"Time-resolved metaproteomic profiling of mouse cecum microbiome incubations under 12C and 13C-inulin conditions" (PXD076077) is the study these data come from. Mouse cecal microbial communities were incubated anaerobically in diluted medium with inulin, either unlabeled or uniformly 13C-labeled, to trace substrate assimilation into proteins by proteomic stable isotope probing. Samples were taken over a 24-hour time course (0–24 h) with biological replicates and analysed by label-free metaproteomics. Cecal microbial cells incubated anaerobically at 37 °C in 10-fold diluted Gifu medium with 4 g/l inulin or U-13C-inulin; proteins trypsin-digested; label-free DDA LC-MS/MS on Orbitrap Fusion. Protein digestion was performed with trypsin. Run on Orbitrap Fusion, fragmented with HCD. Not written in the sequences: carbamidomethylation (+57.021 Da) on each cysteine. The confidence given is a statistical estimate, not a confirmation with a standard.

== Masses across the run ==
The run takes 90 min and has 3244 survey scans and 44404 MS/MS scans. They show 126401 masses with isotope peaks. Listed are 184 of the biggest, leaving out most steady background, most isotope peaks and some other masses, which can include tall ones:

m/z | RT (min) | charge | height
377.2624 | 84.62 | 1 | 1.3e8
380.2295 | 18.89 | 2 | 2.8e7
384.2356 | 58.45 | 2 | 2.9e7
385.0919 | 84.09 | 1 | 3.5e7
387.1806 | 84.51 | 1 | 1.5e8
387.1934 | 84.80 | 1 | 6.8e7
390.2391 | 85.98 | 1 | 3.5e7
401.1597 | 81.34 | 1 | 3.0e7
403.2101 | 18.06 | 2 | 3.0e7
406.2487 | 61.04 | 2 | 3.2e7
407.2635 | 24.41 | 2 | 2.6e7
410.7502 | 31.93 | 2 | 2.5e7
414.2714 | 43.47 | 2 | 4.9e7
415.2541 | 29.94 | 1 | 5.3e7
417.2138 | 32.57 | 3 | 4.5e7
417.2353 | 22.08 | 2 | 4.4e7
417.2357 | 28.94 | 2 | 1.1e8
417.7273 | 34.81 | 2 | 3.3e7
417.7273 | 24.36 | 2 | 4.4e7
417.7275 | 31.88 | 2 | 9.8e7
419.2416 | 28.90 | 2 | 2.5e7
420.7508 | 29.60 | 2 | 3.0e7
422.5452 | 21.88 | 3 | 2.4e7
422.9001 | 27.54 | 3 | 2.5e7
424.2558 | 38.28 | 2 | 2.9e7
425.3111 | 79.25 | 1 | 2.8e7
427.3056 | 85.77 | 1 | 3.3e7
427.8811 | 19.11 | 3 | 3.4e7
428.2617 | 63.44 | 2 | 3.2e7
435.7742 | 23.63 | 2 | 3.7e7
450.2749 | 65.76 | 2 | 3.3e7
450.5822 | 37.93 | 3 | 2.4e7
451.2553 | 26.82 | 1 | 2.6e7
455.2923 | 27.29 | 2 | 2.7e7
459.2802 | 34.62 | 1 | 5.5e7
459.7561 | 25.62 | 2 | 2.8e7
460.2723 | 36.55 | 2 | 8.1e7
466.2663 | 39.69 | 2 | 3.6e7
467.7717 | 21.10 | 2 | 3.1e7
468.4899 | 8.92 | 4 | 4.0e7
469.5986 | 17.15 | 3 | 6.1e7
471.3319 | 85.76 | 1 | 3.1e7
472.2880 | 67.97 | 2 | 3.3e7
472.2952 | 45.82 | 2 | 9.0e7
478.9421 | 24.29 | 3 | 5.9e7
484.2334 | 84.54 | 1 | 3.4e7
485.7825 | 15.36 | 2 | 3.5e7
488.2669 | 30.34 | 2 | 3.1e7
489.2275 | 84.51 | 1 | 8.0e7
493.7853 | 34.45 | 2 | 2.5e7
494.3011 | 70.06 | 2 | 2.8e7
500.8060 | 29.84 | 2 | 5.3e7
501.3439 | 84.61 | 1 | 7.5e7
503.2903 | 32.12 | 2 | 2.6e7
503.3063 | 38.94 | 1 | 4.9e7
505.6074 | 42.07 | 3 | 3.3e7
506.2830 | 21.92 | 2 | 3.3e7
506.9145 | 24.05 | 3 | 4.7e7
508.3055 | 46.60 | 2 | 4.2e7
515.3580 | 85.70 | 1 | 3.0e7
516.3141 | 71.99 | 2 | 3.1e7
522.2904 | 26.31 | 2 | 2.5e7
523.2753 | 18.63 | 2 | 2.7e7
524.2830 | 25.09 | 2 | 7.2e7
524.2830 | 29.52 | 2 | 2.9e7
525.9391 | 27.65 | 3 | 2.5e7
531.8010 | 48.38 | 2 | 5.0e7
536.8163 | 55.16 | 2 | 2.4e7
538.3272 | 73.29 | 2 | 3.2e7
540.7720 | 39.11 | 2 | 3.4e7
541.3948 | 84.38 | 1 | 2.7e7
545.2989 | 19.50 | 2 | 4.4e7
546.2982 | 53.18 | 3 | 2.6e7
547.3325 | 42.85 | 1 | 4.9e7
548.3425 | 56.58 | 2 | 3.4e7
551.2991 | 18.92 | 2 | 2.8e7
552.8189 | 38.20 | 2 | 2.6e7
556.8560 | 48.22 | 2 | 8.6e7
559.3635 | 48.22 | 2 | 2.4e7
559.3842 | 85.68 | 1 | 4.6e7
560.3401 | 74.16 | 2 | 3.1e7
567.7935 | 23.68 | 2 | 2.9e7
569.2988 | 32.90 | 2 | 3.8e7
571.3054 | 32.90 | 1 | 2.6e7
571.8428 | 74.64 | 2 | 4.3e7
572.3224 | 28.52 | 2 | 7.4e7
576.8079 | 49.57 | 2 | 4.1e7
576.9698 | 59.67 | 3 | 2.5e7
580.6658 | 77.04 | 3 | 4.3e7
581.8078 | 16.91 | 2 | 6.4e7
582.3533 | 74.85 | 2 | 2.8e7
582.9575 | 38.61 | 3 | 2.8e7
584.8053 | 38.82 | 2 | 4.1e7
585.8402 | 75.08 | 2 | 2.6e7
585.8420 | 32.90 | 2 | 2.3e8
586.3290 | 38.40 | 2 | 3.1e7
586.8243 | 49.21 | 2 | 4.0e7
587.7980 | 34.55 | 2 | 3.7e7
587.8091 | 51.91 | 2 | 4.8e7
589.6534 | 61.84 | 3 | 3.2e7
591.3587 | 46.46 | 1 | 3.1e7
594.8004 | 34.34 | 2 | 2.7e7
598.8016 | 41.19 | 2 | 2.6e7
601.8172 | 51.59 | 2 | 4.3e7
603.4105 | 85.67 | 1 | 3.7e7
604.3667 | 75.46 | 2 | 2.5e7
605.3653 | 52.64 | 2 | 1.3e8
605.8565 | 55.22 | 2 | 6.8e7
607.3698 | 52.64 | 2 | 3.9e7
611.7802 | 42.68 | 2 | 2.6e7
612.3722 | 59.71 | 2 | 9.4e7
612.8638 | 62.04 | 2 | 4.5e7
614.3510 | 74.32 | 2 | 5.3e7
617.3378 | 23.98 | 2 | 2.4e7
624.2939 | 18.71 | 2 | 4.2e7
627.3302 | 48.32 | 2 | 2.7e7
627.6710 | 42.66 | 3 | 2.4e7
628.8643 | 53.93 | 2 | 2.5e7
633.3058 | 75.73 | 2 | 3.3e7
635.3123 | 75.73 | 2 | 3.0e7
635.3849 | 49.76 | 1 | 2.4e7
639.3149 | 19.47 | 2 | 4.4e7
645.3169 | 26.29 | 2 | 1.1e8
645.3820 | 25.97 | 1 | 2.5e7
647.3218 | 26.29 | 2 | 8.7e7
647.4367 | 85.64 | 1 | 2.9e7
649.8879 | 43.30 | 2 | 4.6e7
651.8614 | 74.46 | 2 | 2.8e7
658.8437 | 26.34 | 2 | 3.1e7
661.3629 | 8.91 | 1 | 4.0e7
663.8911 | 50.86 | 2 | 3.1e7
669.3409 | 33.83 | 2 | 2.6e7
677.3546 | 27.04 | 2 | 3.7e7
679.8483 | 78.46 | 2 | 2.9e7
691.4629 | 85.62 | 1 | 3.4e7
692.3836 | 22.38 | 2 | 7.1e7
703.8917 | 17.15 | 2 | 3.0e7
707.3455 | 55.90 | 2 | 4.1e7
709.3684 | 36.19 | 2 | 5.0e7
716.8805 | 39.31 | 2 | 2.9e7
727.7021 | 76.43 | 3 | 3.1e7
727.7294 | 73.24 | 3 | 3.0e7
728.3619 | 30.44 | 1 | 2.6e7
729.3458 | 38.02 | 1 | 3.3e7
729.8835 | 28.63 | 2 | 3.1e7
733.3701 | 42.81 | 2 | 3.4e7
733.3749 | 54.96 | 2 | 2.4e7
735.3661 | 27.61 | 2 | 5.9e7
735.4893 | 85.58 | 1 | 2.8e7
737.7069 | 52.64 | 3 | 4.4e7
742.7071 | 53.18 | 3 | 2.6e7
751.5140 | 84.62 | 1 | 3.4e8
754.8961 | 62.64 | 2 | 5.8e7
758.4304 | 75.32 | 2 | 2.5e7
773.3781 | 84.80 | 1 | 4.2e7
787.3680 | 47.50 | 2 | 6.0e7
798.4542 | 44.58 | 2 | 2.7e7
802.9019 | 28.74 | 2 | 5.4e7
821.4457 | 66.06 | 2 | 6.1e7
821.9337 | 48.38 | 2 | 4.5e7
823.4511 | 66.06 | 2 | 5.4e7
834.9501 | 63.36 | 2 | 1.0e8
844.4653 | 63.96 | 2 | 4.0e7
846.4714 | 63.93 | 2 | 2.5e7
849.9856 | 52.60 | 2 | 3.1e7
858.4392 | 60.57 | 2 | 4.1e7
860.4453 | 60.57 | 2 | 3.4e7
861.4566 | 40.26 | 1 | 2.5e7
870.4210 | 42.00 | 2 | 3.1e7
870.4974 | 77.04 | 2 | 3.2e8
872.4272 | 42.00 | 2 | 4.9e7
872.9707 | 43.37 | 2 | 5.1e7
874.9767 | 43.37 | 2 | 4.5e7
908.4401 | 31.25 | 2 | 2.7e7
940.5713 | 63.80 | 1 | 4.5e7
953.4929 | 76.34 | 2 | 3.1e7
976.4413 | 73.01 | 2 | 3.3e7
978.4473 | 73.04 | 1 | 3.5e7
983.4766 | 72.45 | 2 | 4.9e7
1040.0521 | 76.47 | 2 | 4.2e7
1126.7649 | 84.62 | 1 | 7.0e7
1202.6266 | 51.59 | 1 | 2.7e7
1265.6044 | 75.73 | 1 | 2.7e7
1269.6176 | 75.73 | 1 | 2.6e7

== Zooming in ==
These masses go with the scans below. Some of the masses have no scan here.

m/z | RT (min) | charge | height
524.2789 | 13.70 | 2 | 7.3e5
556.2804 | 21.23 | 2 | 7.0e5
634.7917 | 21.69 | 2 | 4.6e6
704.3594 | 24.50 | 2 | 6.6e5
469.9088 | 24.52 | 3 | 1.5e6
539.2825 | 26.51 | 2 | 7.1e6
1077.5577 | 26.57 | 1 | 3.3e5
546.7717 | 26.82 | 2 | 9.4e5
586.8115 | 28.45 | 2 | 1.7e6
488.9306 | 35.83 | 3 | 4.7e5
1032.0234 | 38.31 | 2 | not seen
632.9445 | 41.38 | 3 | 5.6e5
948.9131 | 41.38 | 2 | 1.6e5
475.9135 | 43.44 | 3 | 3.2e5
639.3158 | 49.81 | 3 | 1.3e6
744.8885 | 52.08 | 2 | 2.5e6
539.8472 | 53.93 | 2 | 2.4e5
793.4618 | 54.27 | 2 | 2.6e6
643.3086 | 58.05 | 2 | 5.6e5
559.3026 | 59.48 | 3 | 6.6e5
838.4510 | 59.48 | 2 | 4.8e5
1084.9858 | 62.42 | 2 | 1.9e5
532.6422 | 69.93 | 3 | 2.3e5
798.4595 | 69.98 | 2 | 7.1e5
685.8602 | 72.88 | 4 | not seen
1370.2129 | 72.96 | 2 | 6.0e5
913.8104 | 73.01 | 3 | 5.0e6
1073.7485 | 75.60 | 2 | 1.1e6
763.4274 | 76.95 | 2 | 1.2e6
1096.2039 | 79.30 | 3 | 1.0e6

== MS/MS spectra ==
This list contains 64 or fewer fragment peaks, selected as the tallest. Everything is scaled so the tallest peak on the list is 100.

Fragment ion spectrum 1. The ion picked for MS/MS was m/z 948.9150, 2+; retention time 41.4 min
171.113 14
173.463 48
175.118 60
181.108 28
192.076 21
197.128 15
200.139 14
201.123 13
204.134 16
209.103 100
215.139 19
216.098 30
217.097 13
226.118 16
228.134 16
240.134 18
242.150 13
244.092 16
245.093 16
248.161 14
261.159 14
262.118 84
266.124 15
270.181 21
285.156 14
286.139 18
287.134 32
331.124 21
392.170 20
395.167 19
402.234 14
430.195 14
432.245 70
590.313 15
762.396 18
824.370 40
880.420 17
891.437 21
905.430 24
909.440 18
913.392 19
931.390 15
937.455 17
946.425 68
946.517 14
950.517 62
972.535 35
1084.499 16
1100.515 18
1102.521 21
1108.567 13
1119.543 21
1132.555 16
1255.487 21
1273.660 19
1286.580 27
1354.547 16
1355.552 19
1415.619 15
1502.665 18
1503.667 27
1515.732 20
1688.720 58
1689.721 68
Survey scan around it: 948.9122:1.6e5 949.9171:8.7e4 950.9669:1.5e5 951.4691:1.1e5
Sequence: AHGESEGEYIGFGCLDR (99%)
Peak annotations: 175.118: y1, 181.108: a2, 209.103: b2, 262.118: internal-GFG, 266.124: b3, 395.167: b4, 824.370: y7, 913.392: y16^2, 937.455: y8, 1100.515: y9, 1286.580: y11, 1415.619: y12, 1502.665: y13, 1503.667: y13+i, 1688.720: y15, 1689.721: y15+i

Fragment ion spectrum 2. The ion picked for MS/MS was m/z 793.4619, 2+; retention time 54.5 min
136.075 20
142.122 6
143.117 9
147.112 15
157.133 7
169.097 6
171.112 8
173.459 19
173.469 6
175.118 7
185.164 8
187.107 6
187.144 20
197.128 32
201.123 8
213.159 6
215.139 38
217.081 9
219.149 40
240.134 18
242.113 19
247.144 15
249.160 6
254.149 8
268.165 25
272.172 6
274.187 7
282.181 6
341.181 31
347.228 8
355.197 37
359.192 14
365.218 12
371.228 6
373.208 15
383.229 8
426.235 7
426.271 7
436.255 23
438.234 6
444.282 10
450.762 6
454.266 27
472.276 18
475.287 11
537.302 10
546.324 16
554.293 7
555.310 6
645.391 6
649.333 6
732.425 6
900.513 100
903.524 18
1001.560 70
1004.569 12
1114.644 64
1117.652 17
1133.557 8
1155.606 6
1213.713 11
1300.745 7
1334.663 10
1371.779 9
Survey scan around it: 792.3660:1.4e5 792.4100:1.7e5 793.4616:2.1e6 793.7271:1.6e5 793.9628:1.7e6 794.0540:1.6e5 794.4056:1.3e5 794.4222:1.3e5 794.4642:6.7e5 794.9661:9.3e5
Sequence: ITASVITPASVAQSIK (99%)
Peak annotations: 143.117: internal-VA-CO, 147.112: y1, 169.097: internal-PA, 171.112: internal-VA, 185.164: internal-VI-CO, 187.107: internal-SV, 187.144: a2, 197.128: b2-H2O, 201.123: internal-SI, 213.159: internal-VI, 215.139: b2, 268.165: b3-H2O, 347.228: y3, 355.197: b4-H2O, 359.192: internal-TASV, 371.228: internal-ASVI, 373.208: b4, 383.229: internal-ITPA, 426.235: internal-PASVA, 444.282: a5, 450.762: y9^2, 454.266: b5-H2O, 472.276: b5, 475.287: y4, 546.324: y5, 554.293: internal-PASVAQ, 645.391: y6, 732.425: y7, 900.513: y9, 1001.560: y10, 1114.644: y11, 1213.713: y12, 1300.745: y13, 1371.779: y14

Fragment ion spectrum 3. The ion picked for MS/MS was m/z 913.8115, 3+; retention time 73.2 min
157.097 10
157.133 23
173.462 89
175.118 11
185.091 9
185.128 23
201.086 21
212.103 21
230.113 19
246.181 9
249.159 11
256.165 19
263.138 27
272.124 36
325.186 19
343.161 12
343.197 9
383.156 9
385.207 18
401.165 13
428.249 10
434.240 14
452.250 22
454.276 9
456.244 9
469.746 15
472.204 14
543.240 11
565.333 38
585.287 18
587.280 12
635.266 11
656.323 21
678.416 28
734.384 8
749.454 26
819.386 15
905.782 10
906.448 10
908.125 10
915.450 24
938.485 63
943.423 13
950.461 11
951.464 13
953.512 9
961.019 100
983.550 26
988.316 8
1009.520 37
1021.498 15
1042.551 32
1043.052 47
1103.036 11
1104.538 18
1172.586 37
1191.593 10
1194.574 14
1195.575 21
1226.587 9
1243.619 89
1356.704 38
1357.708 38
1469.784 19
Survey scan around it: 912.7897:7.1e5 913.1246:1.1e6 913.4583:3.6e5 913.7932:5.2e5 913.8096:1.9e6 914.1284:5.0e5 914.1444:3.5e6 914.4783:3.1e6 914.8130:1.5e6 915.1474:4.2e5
Sequence: AIAEAEAYPGPSLIIAYAPCINHGIK (75%); else AIAEAEAYPGPSLIIAYAPCINHGLK (25%)
I/L variants: identical fragment masses.
Peak annotations for the first candidate: 157.097: internal-PS-CO, 157.133: a2, 185.091: internal-PS, 185.128: b2, 201.086: internal-AE, 256.165: b3, 272.124: internal-AEA, 385.207: b4, 401.165: internal-AEAE, 428.249: a5, 452.250: internal-PGPSL, 454.276: y4, 456.244: b5, 469.746: y8^2, 565.333: internal-PGPSLI, 585.287: b6, 656.323: b7, 819.386: b8, 908.125: prec-NH3^3, 938.485: y8, 961.019: y18^2, 1009.520: y9, 1042.551: y19^2, 1043.052: y19^2+i, 1172.586: y10, 1226.587: y11-NH3, 1243.619: y11, 1356.704: y12, 1357.708: y12+i, 1469.784: y13

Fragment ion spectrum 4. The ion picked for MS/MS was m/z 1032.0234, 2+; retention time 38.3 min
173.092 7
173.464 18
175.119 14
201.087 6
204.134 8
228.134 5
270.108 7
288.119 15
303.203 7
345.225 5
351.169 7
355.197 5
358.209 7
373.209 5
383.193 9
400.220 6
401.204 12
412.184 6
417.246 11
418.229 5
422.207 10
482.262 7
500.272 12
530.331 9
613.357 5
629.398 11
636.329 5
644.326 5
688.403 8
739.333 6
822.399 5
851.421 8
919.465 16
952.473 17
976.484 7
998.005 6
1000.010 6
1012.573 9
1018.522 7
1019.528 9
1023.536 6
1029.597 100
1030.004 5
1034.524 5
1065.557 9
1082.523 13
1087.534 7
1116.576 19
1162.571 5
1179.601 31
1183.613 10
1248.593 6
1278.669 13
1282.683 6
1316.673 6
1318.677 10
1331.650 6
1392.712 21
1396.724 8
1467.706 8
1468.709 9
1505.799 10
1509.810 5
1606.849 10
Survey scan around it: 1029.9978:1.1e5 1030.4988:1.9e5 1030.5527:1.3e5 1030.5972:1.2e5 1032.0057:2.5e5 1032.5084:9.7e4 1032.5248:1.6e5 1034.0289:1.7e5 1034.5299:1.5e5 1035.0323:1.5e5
Sequence: VGDNATLNVNLTNTSTTATR (99%)
Peak annotations: 175.119: y1, 400.220: internal-NATL, 636.329: y6, 851.421: y8, 952.473: y9, 1065.557: y10, 1162.571: y11-NH3, 1179.601: y11, 1278.669: y12, 1392.712: y13, 1505.799: y14, 1606.849: y15

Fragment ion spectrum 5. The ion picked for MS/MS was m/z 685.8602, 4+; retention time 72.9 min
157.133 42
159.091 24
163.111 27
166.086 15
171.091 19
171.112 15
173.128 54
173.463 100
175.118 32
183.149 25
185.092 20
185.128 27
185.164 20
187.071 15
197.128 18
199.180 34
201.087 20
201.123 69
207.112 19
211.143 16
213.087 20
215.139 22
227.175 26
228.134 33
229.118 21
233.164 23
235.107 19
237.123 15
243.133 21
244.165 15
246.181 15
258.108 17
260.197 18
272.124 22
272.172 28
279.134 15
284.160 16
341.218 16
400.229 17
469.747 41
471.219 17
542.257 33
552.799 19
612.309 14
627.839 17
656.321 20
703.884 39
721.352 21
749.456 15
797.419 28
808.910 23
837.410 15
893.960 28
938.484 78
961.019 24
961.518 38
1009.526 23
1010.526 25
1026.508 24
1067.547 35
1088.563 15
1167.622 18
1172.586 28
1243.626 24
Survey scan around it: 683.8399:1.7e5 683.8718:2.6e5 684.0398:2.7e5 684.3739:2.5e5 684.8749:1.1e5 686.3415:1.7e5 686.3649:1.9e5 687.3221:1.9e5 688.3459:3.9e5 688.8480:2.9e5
Sequence: AIAEAEAYPGPSLIIAYAPCINHGIK picked at isotope +1 (70%); else AIAEAEAYPGPSLIIAYAPCINHGLK picked at isotope +1 (20%)
I/L variants: identical fragment masses.
Peak annotations for the first candidate: 157.133: a2, 185.128: b2, 260.197: y2, 469.747: y8^2, 656.321: b7, 938.484: y8, 961.019: y18^2, 961.518: y18^2+i, 1009.526: y9, 1010.526: y9+i, 1172.586: y10, 1243.626: y11

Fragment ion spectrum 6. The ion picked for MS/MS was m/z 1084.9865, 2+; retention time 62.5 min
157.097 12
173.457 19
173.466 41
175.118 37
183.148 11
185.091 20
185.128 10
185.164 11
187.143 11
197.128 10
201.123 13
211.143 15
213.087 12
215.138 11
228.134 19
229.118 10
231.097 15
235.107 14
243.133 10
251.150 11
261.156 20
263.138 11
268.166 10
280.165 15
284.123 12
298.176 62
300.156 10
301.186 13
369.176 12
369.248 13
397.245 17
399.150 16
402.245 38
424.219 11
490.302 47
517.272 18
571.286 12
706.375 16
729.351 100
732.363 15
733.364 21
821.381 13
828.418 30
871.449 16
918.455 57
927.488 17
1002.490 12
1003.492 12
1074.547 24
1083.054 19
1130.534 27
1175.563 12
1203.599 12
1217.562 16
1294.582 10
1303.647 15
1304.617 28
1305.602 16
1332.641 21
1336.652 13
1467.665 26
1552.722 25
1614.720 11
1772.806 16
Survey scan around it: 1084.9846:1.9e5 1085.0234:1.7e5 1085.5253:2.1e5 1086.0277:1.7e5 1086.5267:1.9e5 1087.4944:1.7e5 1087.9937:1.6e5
Sequence: TEADAEGYEEFVVPDDIGGR (99%)
Peak annotations: 175.118: y1, 213.087: b2-H2O, 228.134: internal-IGG, 231.097: b2, 284.123: b3-H2O, 399.150: b4-H2O, 402.245: y4, 517.272: y5, 729.351: y7, 828.418: y8, 927.488: y9, 1074.547: y10, 1203.599: y11, 1332.641: y12, 1552.722: y14

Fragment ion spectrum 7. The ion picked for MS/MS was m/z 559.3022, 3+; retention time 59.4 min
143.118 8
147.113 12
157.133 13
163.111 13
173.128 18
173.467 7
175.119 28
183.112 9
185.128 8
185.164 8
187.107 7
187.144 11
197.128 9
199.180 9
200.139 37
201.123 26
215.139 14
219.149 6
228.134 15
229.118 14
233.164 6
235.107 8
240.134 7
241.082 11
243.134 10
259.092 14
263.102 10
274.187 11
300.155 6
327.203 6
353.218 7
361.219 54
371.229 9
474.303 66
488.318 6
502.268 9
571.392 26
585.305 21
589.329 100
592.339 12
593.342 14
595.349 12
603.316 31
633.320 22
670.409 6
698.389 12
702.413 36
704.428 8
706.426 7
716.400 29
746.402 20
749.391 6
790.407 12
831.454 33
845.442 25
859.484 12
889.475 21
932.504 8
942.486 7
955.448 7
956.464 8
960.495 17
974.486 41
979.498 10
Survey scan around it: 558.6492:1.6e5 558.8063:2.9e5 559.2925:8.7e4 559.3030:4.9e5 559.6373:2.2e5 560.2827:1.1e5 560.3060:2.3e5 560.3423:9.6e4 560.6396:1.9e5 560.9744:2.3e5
Sequence: KLEMTIEELDLSVR (99%)
Peak annotations: 173.128: internal-LS-CO, 175.119: y1, 183.112: internal-LS-H2O, 187.107: internal-SV, 187.144: internal-TI-CO, 197.128: internal-TI-H2O, 201.123: internal-LS, 215.139: internal-TI, 229.118: internal-LD, 241.082: internal-EE-H2O, 243.134: internal-LE, 259.092: internal-EE, 274.187: y2, 353.218: b3-H2O, 361.219: y3, 371.229: b3, 474.303: y4, 502.268: b4, 585.305: b5-H2O, 589.329: y5, 603.316: b5, 698.389: b6-H2O, 702.413: y6, 716.400: b6, 831.454: y7, 845.442: b7, 942.486: y8-H2O, 960.495: y8, 974.486: b8

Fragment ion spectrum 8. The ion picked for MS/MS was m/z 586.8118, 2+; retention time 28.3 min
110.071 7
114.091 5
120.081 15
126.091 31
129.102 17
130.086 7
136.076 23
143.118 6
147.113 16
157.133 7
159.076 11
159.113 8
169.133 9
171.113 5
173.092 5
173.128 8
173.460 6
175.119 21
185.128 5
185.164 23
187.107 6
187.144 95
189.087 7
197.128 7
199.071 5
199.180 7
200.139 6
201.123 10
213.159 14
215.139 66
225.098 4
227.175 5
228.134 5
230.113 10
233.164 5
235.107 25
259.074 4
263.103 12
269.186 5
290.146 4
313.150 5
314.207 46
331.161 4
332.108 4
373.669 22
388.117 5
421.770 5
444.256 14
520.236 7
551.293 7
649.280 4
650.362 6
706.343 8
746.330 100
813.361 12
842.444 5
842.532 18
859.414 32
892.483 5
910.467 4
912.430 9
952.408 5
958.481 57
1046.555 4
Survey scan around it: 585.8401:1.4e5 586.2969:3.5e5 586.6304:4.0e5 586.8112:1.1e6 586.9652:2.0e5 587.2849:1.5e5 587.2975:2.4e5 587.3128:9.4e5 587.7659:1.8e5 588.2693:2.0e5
Sequence: TIVLPETEDR (98%)
Peak annotations: 175.119: y1, 185.164: internal-IV-CO, 187.144: a2, 197.128: b2-H2O, 213.159: internal-IV, 215.139: b2, 290.146: y2, 314.207: b3, 373.669: y6^2, 520.236: y4, 649.280: y5, 746.330: y6, 859.414: y7, 958.481: y8

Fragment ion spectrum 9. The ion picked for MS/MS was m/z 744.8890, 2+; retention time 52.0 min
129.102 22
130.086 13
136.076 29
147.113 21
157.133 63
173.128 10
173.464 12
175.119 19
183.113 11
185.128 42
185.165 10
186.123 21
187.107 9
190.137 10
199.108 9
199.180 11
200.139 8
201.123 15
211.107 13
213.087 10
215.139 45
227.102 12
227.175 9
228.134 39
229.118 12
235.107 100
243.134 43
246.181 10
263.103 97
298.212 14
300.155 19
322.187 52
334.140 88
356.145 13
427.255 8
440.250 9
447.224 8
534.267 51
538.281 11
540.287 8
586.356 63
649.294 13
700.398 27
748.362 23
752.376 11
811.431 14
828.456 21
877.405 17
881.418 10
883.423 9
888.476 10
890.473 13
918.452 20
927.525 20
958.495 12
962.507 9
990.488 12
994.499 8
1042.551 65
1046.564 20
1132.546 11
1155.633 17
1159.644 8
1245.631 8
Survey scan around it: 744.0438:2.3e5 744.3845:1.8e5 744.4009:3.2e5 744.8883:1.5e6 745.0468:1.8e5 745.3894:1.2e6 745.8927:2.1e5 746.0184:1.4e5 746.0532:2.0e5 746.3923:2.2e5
Sequence: DFAIDVQNPGSVVK (99%)
Peak annotations: 129.102: y1-H2O, 130.086: y1-NH3, 147.113: y1, 235.107: a2, 246.181: y2, 263.103: b2, 300.155: internal-AID, 334.140: b3, 440.250: internal-PGSVV, 447.224: b4, 586.356: y6, 700.398: y7, 811.431: y8-NH3, 828.456: y8, 927.525: y9, 1042.551: y10, 1155.633: y11

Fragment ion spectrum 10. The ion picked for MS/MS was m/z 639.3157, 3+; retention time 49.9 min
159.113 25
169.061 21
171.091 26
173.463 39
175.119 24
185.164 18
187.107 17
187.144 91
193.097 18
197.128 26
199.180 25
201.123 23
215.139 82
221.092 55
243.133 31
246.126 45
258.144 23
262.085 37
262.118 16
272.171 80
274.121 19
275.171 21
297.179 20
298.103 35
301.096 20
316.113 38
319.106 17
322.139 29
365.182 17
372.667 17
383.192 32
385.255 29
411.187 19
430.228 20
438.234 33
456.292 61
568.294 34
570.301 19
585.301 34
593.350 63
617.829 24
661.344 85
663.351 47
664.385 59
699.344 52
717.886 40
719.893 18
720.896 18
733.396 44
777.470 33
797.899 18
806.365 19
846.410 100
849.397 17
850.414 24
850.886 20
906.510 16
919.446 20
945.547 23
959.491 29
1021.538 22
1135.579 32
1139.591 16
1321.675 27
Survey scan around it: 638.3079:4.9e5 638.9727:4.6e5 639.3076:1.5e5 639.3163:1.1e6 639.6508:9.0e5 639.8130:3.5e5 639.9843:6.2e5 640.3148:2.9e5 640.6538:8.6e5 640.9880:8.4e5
Sequence: YGTCISVNDEIAHAIPR (99%)
Peak annotations: 175.119: y1, 193.097: a2, 221.092: b2, 272.171: y2, 297.179: y5^2, 301.096: internal-GTC-H2O, 319.106: internal-GTC, 322.139: b3, 385.255: y3, 456.292: y4, 568.294: y10^2, 593.350: y5, 617.829: y11^2, 661.344: y12^2, 664.385: y6, 717.886: y13^2, 777.470: y7, 797.899: y14^2, 906.510: y8, 1021.538: y9, 1135.579: y10, 1321.675: y12

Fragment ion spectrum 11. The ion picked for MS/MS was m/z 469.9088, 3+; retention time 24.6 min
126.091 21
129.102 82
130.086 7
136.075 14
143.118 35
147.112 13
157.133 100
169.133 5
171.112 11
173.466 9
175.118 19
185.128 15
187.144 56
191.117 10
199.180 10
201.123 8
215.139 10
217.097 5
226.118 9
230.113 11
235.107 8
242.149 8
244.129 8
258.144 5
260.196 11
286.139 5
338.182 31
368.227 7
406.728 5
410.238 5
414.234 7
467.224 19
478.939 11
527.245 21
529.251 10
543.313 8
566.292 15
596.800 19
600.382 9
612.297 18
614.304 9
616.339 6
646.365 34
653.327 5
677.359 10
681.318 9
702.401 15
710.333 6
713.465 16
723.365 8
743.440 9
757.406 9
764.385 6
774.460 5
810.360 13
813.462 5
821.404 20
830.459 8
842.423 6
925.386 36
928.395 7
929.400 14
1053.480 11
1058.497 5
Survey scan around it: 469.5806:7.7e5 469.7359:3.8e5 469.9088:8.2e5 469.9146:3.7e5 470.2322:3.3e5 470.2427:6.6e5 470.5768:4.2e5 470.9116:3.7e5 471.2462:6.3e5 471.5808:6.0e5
Sequence: AIGIKDEDVEYR (99%)
Peak annotations: 136.075: Y immonium, 157.133: a2, 175.118: y1, 185.128: b2, 242.149: b3, 338.182: y2, 414.234: internal-GIKD, 467.224: y3, 527.245: y8^2, 566.292: y4, 612.297: y10^2, 681.318: y5, 810.360: y6, 842.423: b8, 925.386: y7, 1053.480: y8

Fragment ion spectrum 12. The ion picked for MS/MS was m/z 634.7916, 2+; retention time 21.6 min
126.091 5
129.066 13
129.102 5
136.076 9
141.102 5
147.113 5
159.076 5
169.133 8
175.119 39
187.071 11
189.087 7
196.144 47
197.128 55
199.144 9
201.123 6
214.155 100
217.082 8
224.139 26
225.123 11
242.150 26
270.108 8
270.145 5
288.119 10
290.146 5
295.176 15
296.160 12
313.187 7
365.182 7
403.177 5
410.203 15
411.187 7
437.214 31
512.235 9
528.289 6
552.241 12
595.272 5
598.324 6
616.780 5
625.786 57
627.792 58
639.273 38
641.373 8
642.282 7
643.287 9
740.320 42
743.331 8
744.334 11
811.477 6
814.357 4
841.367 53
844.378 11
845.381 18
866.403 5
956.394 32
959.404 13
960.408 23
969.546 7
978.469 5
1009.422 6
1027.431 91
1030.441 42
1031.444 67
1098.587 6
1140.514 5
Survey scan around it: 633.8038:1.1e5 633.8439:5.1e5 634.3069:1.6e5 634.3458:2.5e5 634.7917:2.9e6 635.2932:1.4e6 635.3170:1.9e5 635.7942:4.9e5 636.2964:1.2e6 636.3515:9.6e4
Sequence: QIADTTSDFDR (99%)
Peak annotations: 159.076: internal-AD-CO, 175.119: y1, 187.071: internal-AD, 189.087: internal-TS, 214.155: a2, 217.082: internal-DT, 224.139: b2-H2O, 225.123: b2-NH3, 242.150: b2, 270.108: internal-ADT-H2O, 288.119: internal-ADT, 290.146: y2, 295.176: b3-H2O, 296.160: b3-NH3, 313.187: b3, 410.203: b4-H2O, 411.187: b4-NH3, 437.214: y3, 512.235: b5-NH3, 552.241: y4, 625.786: prec-H2O^2, 639.273: y5, 740.320: y6, 814.357: b8-H2O, 841.367: y7, 956.394: y8, 1009.422: y9-H2O, 1027.431: y9, 1140.514: y10
Apparently also in the isolation window: SPDGTGIIAGGPAR [z=2] - 528.289: y6, 641.373: y7, 811.477: y9, 969.546: y11

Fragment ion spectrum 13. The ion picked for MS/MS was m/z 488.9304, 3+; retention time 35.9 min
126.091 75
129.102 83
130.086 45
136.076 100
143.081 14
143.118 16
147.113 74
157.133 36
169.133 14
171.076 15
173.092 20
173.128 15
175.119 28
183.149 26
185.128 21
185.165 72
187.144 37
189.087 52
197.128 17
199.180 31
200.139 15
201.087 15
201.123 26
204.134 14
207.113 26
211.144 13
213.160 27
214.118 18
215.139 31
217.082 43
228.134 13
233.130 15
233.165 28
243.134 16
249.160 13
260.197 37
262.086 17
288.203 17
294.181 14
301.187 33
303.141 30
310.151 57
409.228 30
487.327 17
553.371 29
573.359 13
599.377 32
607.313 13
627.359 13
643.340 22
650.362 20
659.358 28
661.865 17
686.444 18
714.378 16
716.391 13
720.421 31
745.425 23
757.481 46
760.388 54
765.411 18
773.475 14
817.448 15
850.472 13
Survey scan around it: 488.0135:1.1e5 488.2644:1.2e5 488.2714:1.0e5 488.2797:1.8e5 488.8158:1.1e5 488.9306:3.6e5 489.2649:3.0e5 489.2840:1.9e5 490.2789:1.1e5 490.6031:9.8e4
Sequence: FSEM(+15.99)NLKPEILK (90%)
Peak annotations: 129.102: y1-H2O, 130.086: y1-NH3, 147.113: y1, 187.144: y3^2, 207.113: a2, 260.197: y2, 599.377: y5, 627.359: y11-CH4SO^2, 659.358: y11^2

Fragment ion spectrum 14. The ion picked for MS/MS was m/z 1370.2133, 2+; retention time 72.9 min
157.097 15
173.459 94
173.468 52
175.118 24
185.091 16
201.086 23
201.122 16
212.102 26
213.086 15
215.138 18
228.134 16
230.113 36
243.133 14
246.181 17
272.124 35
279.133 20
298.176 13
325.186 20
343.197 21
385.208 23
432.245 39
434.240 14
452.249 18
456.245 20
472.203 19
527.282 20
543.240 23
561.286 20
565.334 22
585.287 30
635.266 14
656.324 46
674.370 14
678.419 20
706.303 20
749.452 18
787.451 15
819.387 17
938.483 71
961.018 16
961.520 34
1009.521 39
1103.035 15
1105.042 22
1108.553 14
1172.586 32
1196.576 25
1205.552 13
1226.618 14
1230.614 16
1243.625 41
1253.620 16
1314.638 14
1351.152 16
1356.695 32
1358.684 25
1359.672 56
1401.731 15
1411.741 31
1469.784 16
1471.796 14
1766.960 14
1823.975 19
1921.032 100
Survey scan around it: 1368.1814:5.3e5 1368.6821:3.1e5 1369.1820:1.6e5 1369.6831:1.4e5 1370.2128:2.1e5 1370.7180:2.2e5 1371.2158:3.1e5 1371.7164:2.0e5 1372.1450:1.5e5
Sequence: AIAEAEAYPGPSLIIAYAPCINHGIK (75%); else AIAEAEAYPGPSLIIAYAPCINHGLK (25%)
I/L variants: identical fragment masses.
Peak annotations for the first candidate: 272.124: internal-AEA, 298.176: internal-PSL, 385.208: b4, 452.249: internal-PGPSL, 456.245: b5, 565.334: internal-PGPSLI, 585.287: b6, 656.324: b7, 819.387: b8, 938.483: y8, 961.018: y18^2, 961.520: y18^2+i, 1009.521: y9, 1172.586: y10, 1243.625: y11, 1356.695: y12, 1469.784: y13, 1766.960: y16, 1823.975: y17, 1921.032: y18

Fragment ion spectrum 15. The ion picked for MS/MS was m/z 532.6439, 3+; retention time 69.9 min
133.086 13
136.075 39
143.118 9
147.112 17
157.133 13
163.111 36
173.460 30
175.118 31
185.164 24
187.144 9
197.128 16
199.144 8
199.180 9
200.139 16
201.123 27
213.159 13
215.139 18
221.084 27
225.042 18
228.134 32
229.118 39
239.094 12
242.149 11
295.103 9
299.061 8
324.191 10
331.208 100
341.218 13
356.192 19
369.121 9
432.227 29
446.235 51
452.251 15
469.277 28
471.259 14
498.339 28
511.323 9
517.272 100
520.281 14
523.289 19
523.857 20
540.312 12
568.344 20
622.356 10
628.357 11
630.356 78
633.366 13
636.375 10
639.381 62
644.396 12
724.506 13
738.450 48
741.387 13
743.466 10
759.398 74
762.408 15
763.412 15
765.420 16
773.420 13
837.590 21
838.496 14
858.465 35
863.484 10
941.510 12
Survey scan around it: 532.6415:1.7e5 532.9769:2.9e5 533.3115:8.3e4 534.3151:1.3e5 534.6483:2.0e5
Sequence: VQQLVAVVELADGVR (99%)
Peak annotations: 175.118: y1, 185.164: internal-LV-CO, 199.144: internal-VV, 200.139: a2, 201.123: internal-VE-CO, 213.159: internal-LV, 228.134: b2, 229.118: internal-VE, 242.149: internal-QL, 331.208: y3, 341.218: internal-QLV, 356.192: b3, 446.235: y4, 452.251: b4-NH3, 469.277: b4, 517.272: y5, 568.344: b5, 622.356: b6-NH3, 630.356: y6, 639.381: b6, 738.450: b7, 741.387: y7-H2O, 759.398: y7, 858.465: y8

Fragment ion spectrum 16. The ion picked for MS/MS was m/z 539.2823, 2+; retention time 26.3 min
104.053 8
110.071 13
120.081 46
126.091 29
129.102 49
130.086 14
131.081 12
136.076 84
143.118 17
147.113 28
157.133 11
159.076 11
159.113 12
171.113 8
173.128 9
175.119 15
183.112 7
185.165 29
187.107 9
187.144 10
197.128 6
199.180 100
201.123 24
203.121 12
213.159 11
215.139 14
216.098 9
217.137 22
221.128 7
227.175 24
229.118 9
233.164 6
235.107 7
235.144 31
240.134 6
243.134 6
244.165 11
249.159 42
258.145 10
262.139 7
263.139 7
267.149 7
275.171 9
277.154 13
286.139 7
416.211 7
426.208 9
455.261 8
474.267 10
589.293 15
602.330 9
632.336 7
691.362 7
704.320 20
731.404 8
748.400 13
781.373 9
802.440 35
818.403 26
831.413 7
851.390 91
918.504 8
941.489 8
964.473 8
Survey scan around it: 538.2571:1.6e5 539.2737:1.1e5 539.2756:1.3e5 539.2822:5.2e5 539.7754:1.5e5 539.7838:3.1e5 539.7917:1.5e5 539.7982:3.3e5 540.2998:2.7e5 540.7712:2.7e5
Sequence: LIFDDAQQK (99%)
Peak annotations: 120.081: F immonium, 129.102: y1-H2O, 130.086: y1-NH3, 147.113: y1, 199.180: a2, 227.175: b2, 258.145: y2-NH3, 275.171: y2, 474.267: y4, 589.293: y5, 704.320: y6, 851.390: y7, 964.473: y8

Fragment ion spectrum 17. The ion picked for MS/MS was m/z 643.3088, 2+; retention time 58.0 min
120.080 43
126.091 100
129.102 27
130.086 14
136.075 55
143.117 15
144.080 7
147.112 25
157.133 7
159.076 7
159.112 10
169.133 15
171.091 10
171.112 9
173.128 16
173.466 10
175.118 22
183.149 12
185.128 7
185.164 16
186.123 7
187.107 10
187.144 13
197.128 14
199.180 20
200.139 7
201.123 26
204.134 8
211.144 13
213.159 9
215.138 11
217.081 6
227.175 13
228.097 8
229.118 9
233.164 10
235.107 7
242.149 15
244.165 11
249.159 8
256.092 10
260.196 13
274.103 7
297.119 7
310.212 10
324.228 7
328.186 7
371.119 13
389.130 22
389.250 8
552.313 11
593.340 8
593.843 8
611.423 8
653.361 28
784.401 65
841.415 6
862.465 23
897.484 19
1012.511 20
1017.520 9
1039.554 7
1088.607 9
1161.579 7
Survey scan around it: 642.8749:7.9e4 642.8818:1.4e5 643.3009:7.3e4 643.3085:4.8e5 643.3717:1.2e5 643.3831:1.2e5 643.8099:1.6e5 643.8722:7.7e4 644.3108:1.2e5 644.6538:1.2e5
Sequence: KESEEMYKGGK (70%)
Peak annotations: 129.102: y1-H2O, 130.086: y1-NH3, 136.075: Y immonium, 147.112: y1, 186.123: y2-H2O, 187.107: y2-NH3, 204.134: y2, 389.250: y4, 552.313: y5

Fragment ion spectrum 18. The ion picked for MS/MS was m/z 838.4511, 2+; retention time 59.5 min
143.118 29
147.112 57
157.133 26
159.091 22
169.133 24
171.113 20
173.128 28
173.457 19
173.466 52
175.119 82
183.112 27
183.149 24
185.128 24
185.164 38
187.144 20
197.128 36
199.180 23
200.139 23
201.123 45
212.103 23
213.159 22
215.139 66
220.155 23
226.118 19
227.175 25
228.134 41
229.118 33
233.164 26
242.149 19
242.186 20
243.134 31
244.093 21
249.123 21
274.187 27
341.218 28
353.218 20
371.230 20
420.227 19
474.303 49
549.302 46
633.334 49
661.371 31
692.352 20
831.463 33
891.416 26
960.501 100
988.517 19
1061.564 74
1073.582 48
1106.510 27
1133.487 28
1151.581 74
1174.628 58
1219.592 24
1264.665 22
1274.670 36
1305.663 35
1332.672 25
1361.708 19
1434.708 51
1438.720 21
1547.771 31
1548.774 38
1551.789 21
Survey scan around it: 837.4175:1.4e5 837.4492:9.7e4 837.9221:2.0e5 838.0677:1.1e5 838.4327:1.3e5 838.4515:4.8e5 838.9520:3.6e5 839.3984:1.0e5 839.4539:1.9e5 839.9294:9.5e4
The same neutral mass as scan 7, at another charge and at about the same time. Shared peaks include scan 7's b3, y1, y2, y4, y7 and y8.
Sequence: KLEMTIEELDLSVR (99%)
Peak annotations: 175.119: y1, 242.186: b2, 274.187: y2, 353.218: b3-H2O, 371.230: b3, 474.303: y4, 831.463: y7, 960.501: y8, 1073.582: y9, 1174.628: y10, 1305.663: y11, 1434.708: y12

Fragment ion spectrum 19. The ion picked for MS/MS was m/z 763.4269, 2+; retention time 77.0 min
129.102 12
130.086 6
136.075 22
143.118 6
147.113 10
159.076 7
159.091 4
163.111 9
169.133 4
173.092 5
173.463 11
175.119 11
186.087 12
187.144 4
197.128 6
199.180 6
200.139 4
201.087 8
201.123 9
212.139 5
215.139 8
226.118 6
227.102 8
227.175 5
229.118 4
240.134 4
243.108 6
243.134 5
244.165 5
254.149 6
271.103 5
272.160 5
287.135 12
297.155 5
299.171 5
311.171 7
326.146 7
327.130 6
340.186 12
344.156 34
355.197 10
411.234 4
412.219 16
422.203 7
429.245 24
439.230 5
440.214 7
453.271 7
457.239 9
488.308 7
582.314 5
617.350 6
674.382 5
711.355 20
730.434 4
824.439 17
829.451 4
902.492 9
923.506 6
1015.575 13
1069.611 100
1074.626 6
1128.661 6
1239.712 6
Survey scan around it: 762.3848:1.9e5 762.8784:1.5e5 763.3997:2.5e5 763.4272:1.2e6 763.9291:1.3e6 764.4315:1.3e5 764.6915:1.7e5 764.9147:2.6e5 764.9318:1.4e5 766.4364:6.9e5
Sequence: TGQGIPELLEEIVK (99%)
Peak annotations: 129.102: y1-H2O, 130.086: y1-NH3, 147.113: y1, 159.076: b2, 243.108: internal-GQG, 287.135: b3, 299.171: internal-QGI, 326.146: b4-H2O, 327.130: b4-NH3, 340.186: internal-IPE, 344.156: b4, 429.245: a5, 439.230: b5-H2O, 440.214: b5-NH3, 453.271: internal-IPEL, 457.239: b5, 488.308: y4, 582.314: internal-PELLE, 617.350: y5, 711.355: internal-PELLEE, 730.434: y6, 1069.611: y9, 1239.712: y11

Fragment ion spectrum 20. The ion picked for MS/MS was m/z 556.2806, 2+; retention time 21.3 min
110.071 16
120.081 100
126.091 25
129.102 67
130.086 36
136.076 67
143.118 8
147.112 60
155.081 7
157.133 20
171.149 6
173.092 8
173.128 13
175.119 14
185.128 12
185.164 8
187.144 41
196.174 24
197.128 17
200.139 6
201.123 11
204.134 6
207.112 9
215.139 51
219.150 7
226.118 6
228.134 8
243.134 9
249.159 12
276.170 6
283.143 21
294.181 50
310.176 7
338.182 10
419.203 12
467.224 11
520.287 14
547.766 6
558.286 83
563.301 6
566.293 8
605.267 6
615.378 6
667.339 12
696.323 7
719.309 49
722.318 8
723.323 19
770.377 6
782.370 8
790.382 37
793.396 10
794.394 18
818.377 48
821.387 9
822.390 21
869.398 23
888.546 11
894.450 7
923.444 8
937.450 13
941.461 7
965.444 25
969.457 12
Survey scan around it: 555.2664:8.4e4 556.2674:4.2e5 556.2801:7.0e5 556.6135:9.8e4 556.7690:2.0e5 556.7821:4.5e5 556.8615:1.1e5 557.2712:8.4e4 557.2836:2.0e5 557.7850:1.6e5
Sequence: RFDEGNVFK (98%)
Peak annotations: 120.081: F immonium, 129.102: y1-H2O, 130.086: y1-NH3, 147.112: y1, 276.170: y2-H2O, 294.181: y2, 419.203: b3, 547.766: prec-NH3^2, 605.267: b5, 719.309: b6, 790.382: a7, 818.377: b7, 937.450: a8, 965.444: b8

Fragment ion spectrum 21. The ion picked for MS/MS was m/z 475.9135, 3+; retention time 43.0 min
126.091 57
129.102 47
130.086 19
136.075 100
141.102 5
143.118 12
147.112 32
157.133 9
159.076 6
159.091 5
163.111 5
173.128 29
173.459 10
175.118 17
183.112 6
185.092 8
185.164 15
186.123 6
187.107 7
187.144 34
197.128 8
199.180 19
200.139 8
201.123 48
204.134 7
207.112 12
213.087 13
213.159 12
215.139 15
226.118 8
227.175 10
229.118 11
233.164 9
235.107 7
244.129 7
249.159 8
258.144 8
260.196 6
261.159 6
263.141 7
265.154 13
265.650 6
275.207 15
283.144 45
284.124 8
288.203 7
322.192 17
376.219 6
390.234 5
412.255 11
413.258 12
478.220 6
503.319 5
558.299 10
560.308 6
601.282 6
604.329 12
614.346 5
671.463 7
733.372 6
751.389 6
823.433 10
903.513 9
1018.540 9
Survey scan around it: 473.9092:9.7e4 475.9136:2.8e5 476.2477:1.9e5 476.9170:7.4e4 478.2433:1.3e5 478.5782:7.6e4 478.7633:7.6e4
Sequence: FYPDASELLDKK (99%)
Peak annotations: 129.102: y1-H2O, 130.086: y1-NH3, 136.075: Y immonium, 147.112: y1, 187.107: y3-NH3^2, 275.207: y2, 283.144: a2, 284.124: internal-PDA, 390.234: y3, 503.319: y4, 558.299: y10^2, 903.513: y8, 1018.540: y9

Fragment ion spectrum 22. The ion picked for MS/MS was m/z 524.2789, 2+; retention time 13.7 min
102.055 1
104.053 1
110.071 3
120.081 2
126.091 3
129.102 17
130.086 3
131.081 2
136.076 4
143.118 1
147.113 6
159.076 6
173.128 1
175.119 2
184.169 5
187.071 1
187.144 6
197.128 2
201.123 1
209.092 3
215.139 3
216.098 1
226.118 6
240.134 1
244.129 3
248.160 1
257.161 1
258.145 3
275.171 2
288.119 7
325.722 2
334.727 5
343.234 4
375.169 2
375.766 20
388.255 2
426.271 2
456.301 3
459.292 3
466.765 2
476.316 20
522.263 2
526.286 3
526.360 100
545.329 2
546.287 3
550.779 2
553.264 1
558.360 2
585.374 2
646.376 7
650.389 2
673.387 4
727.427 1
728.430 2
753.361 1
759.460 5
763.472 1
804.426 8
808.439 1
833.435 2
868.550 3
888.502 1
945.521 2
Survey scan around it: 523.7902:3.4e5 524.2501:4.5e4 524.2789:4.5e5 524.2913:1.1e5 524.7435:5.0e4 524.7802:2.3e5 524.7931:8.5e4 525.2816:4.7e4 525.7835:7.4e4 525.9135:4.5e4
Sequence: DKMDVALQK (90%)
Peak annotations: 104.053: M immonium, 129.102: y1-H2O, 130.086: y1-NH3, 147.113: y1, 226.118: b2-H2O, 244.129: b2, 257.161: y2-H2O, 258.145: y2-NH3, 275.171: y2, 375.169: b3, 388.255: y3, 459.292: y4, 466.765: y8^2, 558.360: y5, 673.387: y6, 804.426: y7

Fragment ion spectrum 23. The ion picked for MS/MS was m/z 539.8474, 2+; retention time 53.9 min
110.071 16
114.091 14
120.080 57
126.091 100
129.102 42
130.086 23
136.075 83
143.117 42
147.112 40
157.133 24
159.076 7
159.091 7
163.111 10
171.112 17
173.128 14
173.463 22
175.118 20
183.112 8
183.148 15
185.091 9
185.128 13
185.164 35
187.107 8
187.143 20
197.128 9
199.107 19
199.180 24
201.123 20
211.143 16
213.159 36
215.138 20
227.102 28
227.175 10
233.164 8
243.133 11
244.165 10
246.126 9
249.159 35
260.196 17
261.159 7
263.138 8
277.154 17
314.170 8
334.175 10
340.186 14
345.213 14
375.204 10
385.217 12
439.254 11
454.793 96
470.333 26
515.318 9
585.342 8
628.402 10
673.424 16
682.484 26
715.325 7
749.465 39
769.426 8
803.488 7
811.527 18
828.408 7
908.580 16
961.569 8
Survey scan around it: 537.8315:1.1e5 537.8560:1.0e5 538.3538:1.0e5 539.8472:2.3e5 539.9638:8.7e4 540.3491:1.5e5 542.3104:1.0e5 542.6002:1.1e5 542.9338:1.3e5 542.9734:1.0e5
Sequence: AVPELVPIIK (95%)
Peak annotations: 129.102: y1-H2O, 130.086: y1-NH3, 143.117: a2, 147.112: y1, 171.112: b2, 260.196: y2, 340.186: internal-PEL, 439.254: internal-VPEL, 454.793: y8^2, 470.333: y4, 682.484: y6, 811.527: y7, 908.580: y8

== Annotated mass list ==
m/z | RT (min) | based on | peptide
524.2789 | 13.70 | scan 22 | DKMDVALQK
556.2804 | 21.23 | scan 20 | RFDEGNVFK
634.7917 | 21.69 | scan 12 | QIADTTSDFDR
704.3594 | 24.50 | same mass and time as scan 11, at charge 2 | AIGIKDEDVEYR
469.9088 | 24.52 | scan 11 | AIGIKDEDVEYR
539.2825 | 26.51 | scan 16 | LIFDDAQQK
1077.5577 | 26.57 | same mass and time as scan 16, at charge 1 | LIFDDAQQK
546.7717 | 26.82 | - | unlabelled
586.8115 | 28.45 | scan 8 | TIVLPETEDR
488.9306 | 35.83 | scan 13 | FSEM(+15.99)NLKPEILK
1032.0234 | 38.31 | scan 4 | VGDNATLNVNLTNTSTTATR
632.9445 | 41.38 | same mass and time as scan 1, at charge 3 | AHGESEGEYIGFGCLDR
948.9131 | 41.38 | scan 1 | AHGESEGEYIGFGCLDR
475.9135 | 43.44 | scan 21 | FYPDASELLDKK
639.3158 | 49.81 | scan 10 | YGTCISVNDEIAHAIPR
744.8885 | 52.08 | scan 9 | DFAIDVQNPGSVVK
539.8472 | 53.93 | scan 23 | AVPELVPIIK
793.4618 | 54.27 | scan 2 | ITASVITPASVAQSIK
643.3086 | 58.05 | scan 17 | KESEEMYKGGK (uncertain)
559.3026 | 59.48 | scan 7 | KLEMTIEELDLSVR
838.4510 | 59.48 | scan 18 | KLEMTIEELDLSVR
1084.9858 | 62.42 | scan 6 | TEADAEGYEEFVVPDDIGGR
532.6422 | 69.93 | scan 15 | VQQLVAVVELADGVR
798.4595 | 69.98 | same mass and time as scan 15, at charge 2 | VQQLVAVVELADGVR
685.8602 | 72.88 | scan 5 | AIAEAEAYPGPSLIIAYAPCINHGIK picked at isotope +1 (I or L uncertain)
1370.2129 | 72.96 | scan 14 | AIAEAEAYPGPSLIIAYAPCINHGIK (I or L uncertain)
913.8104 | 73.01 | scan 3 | AIAEAEAYPGPSLIIAYAPCINHGIK (I or L uncertain)
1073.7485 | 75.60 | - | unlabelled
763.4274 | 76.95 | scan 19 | TGQGIPELLEEIVK
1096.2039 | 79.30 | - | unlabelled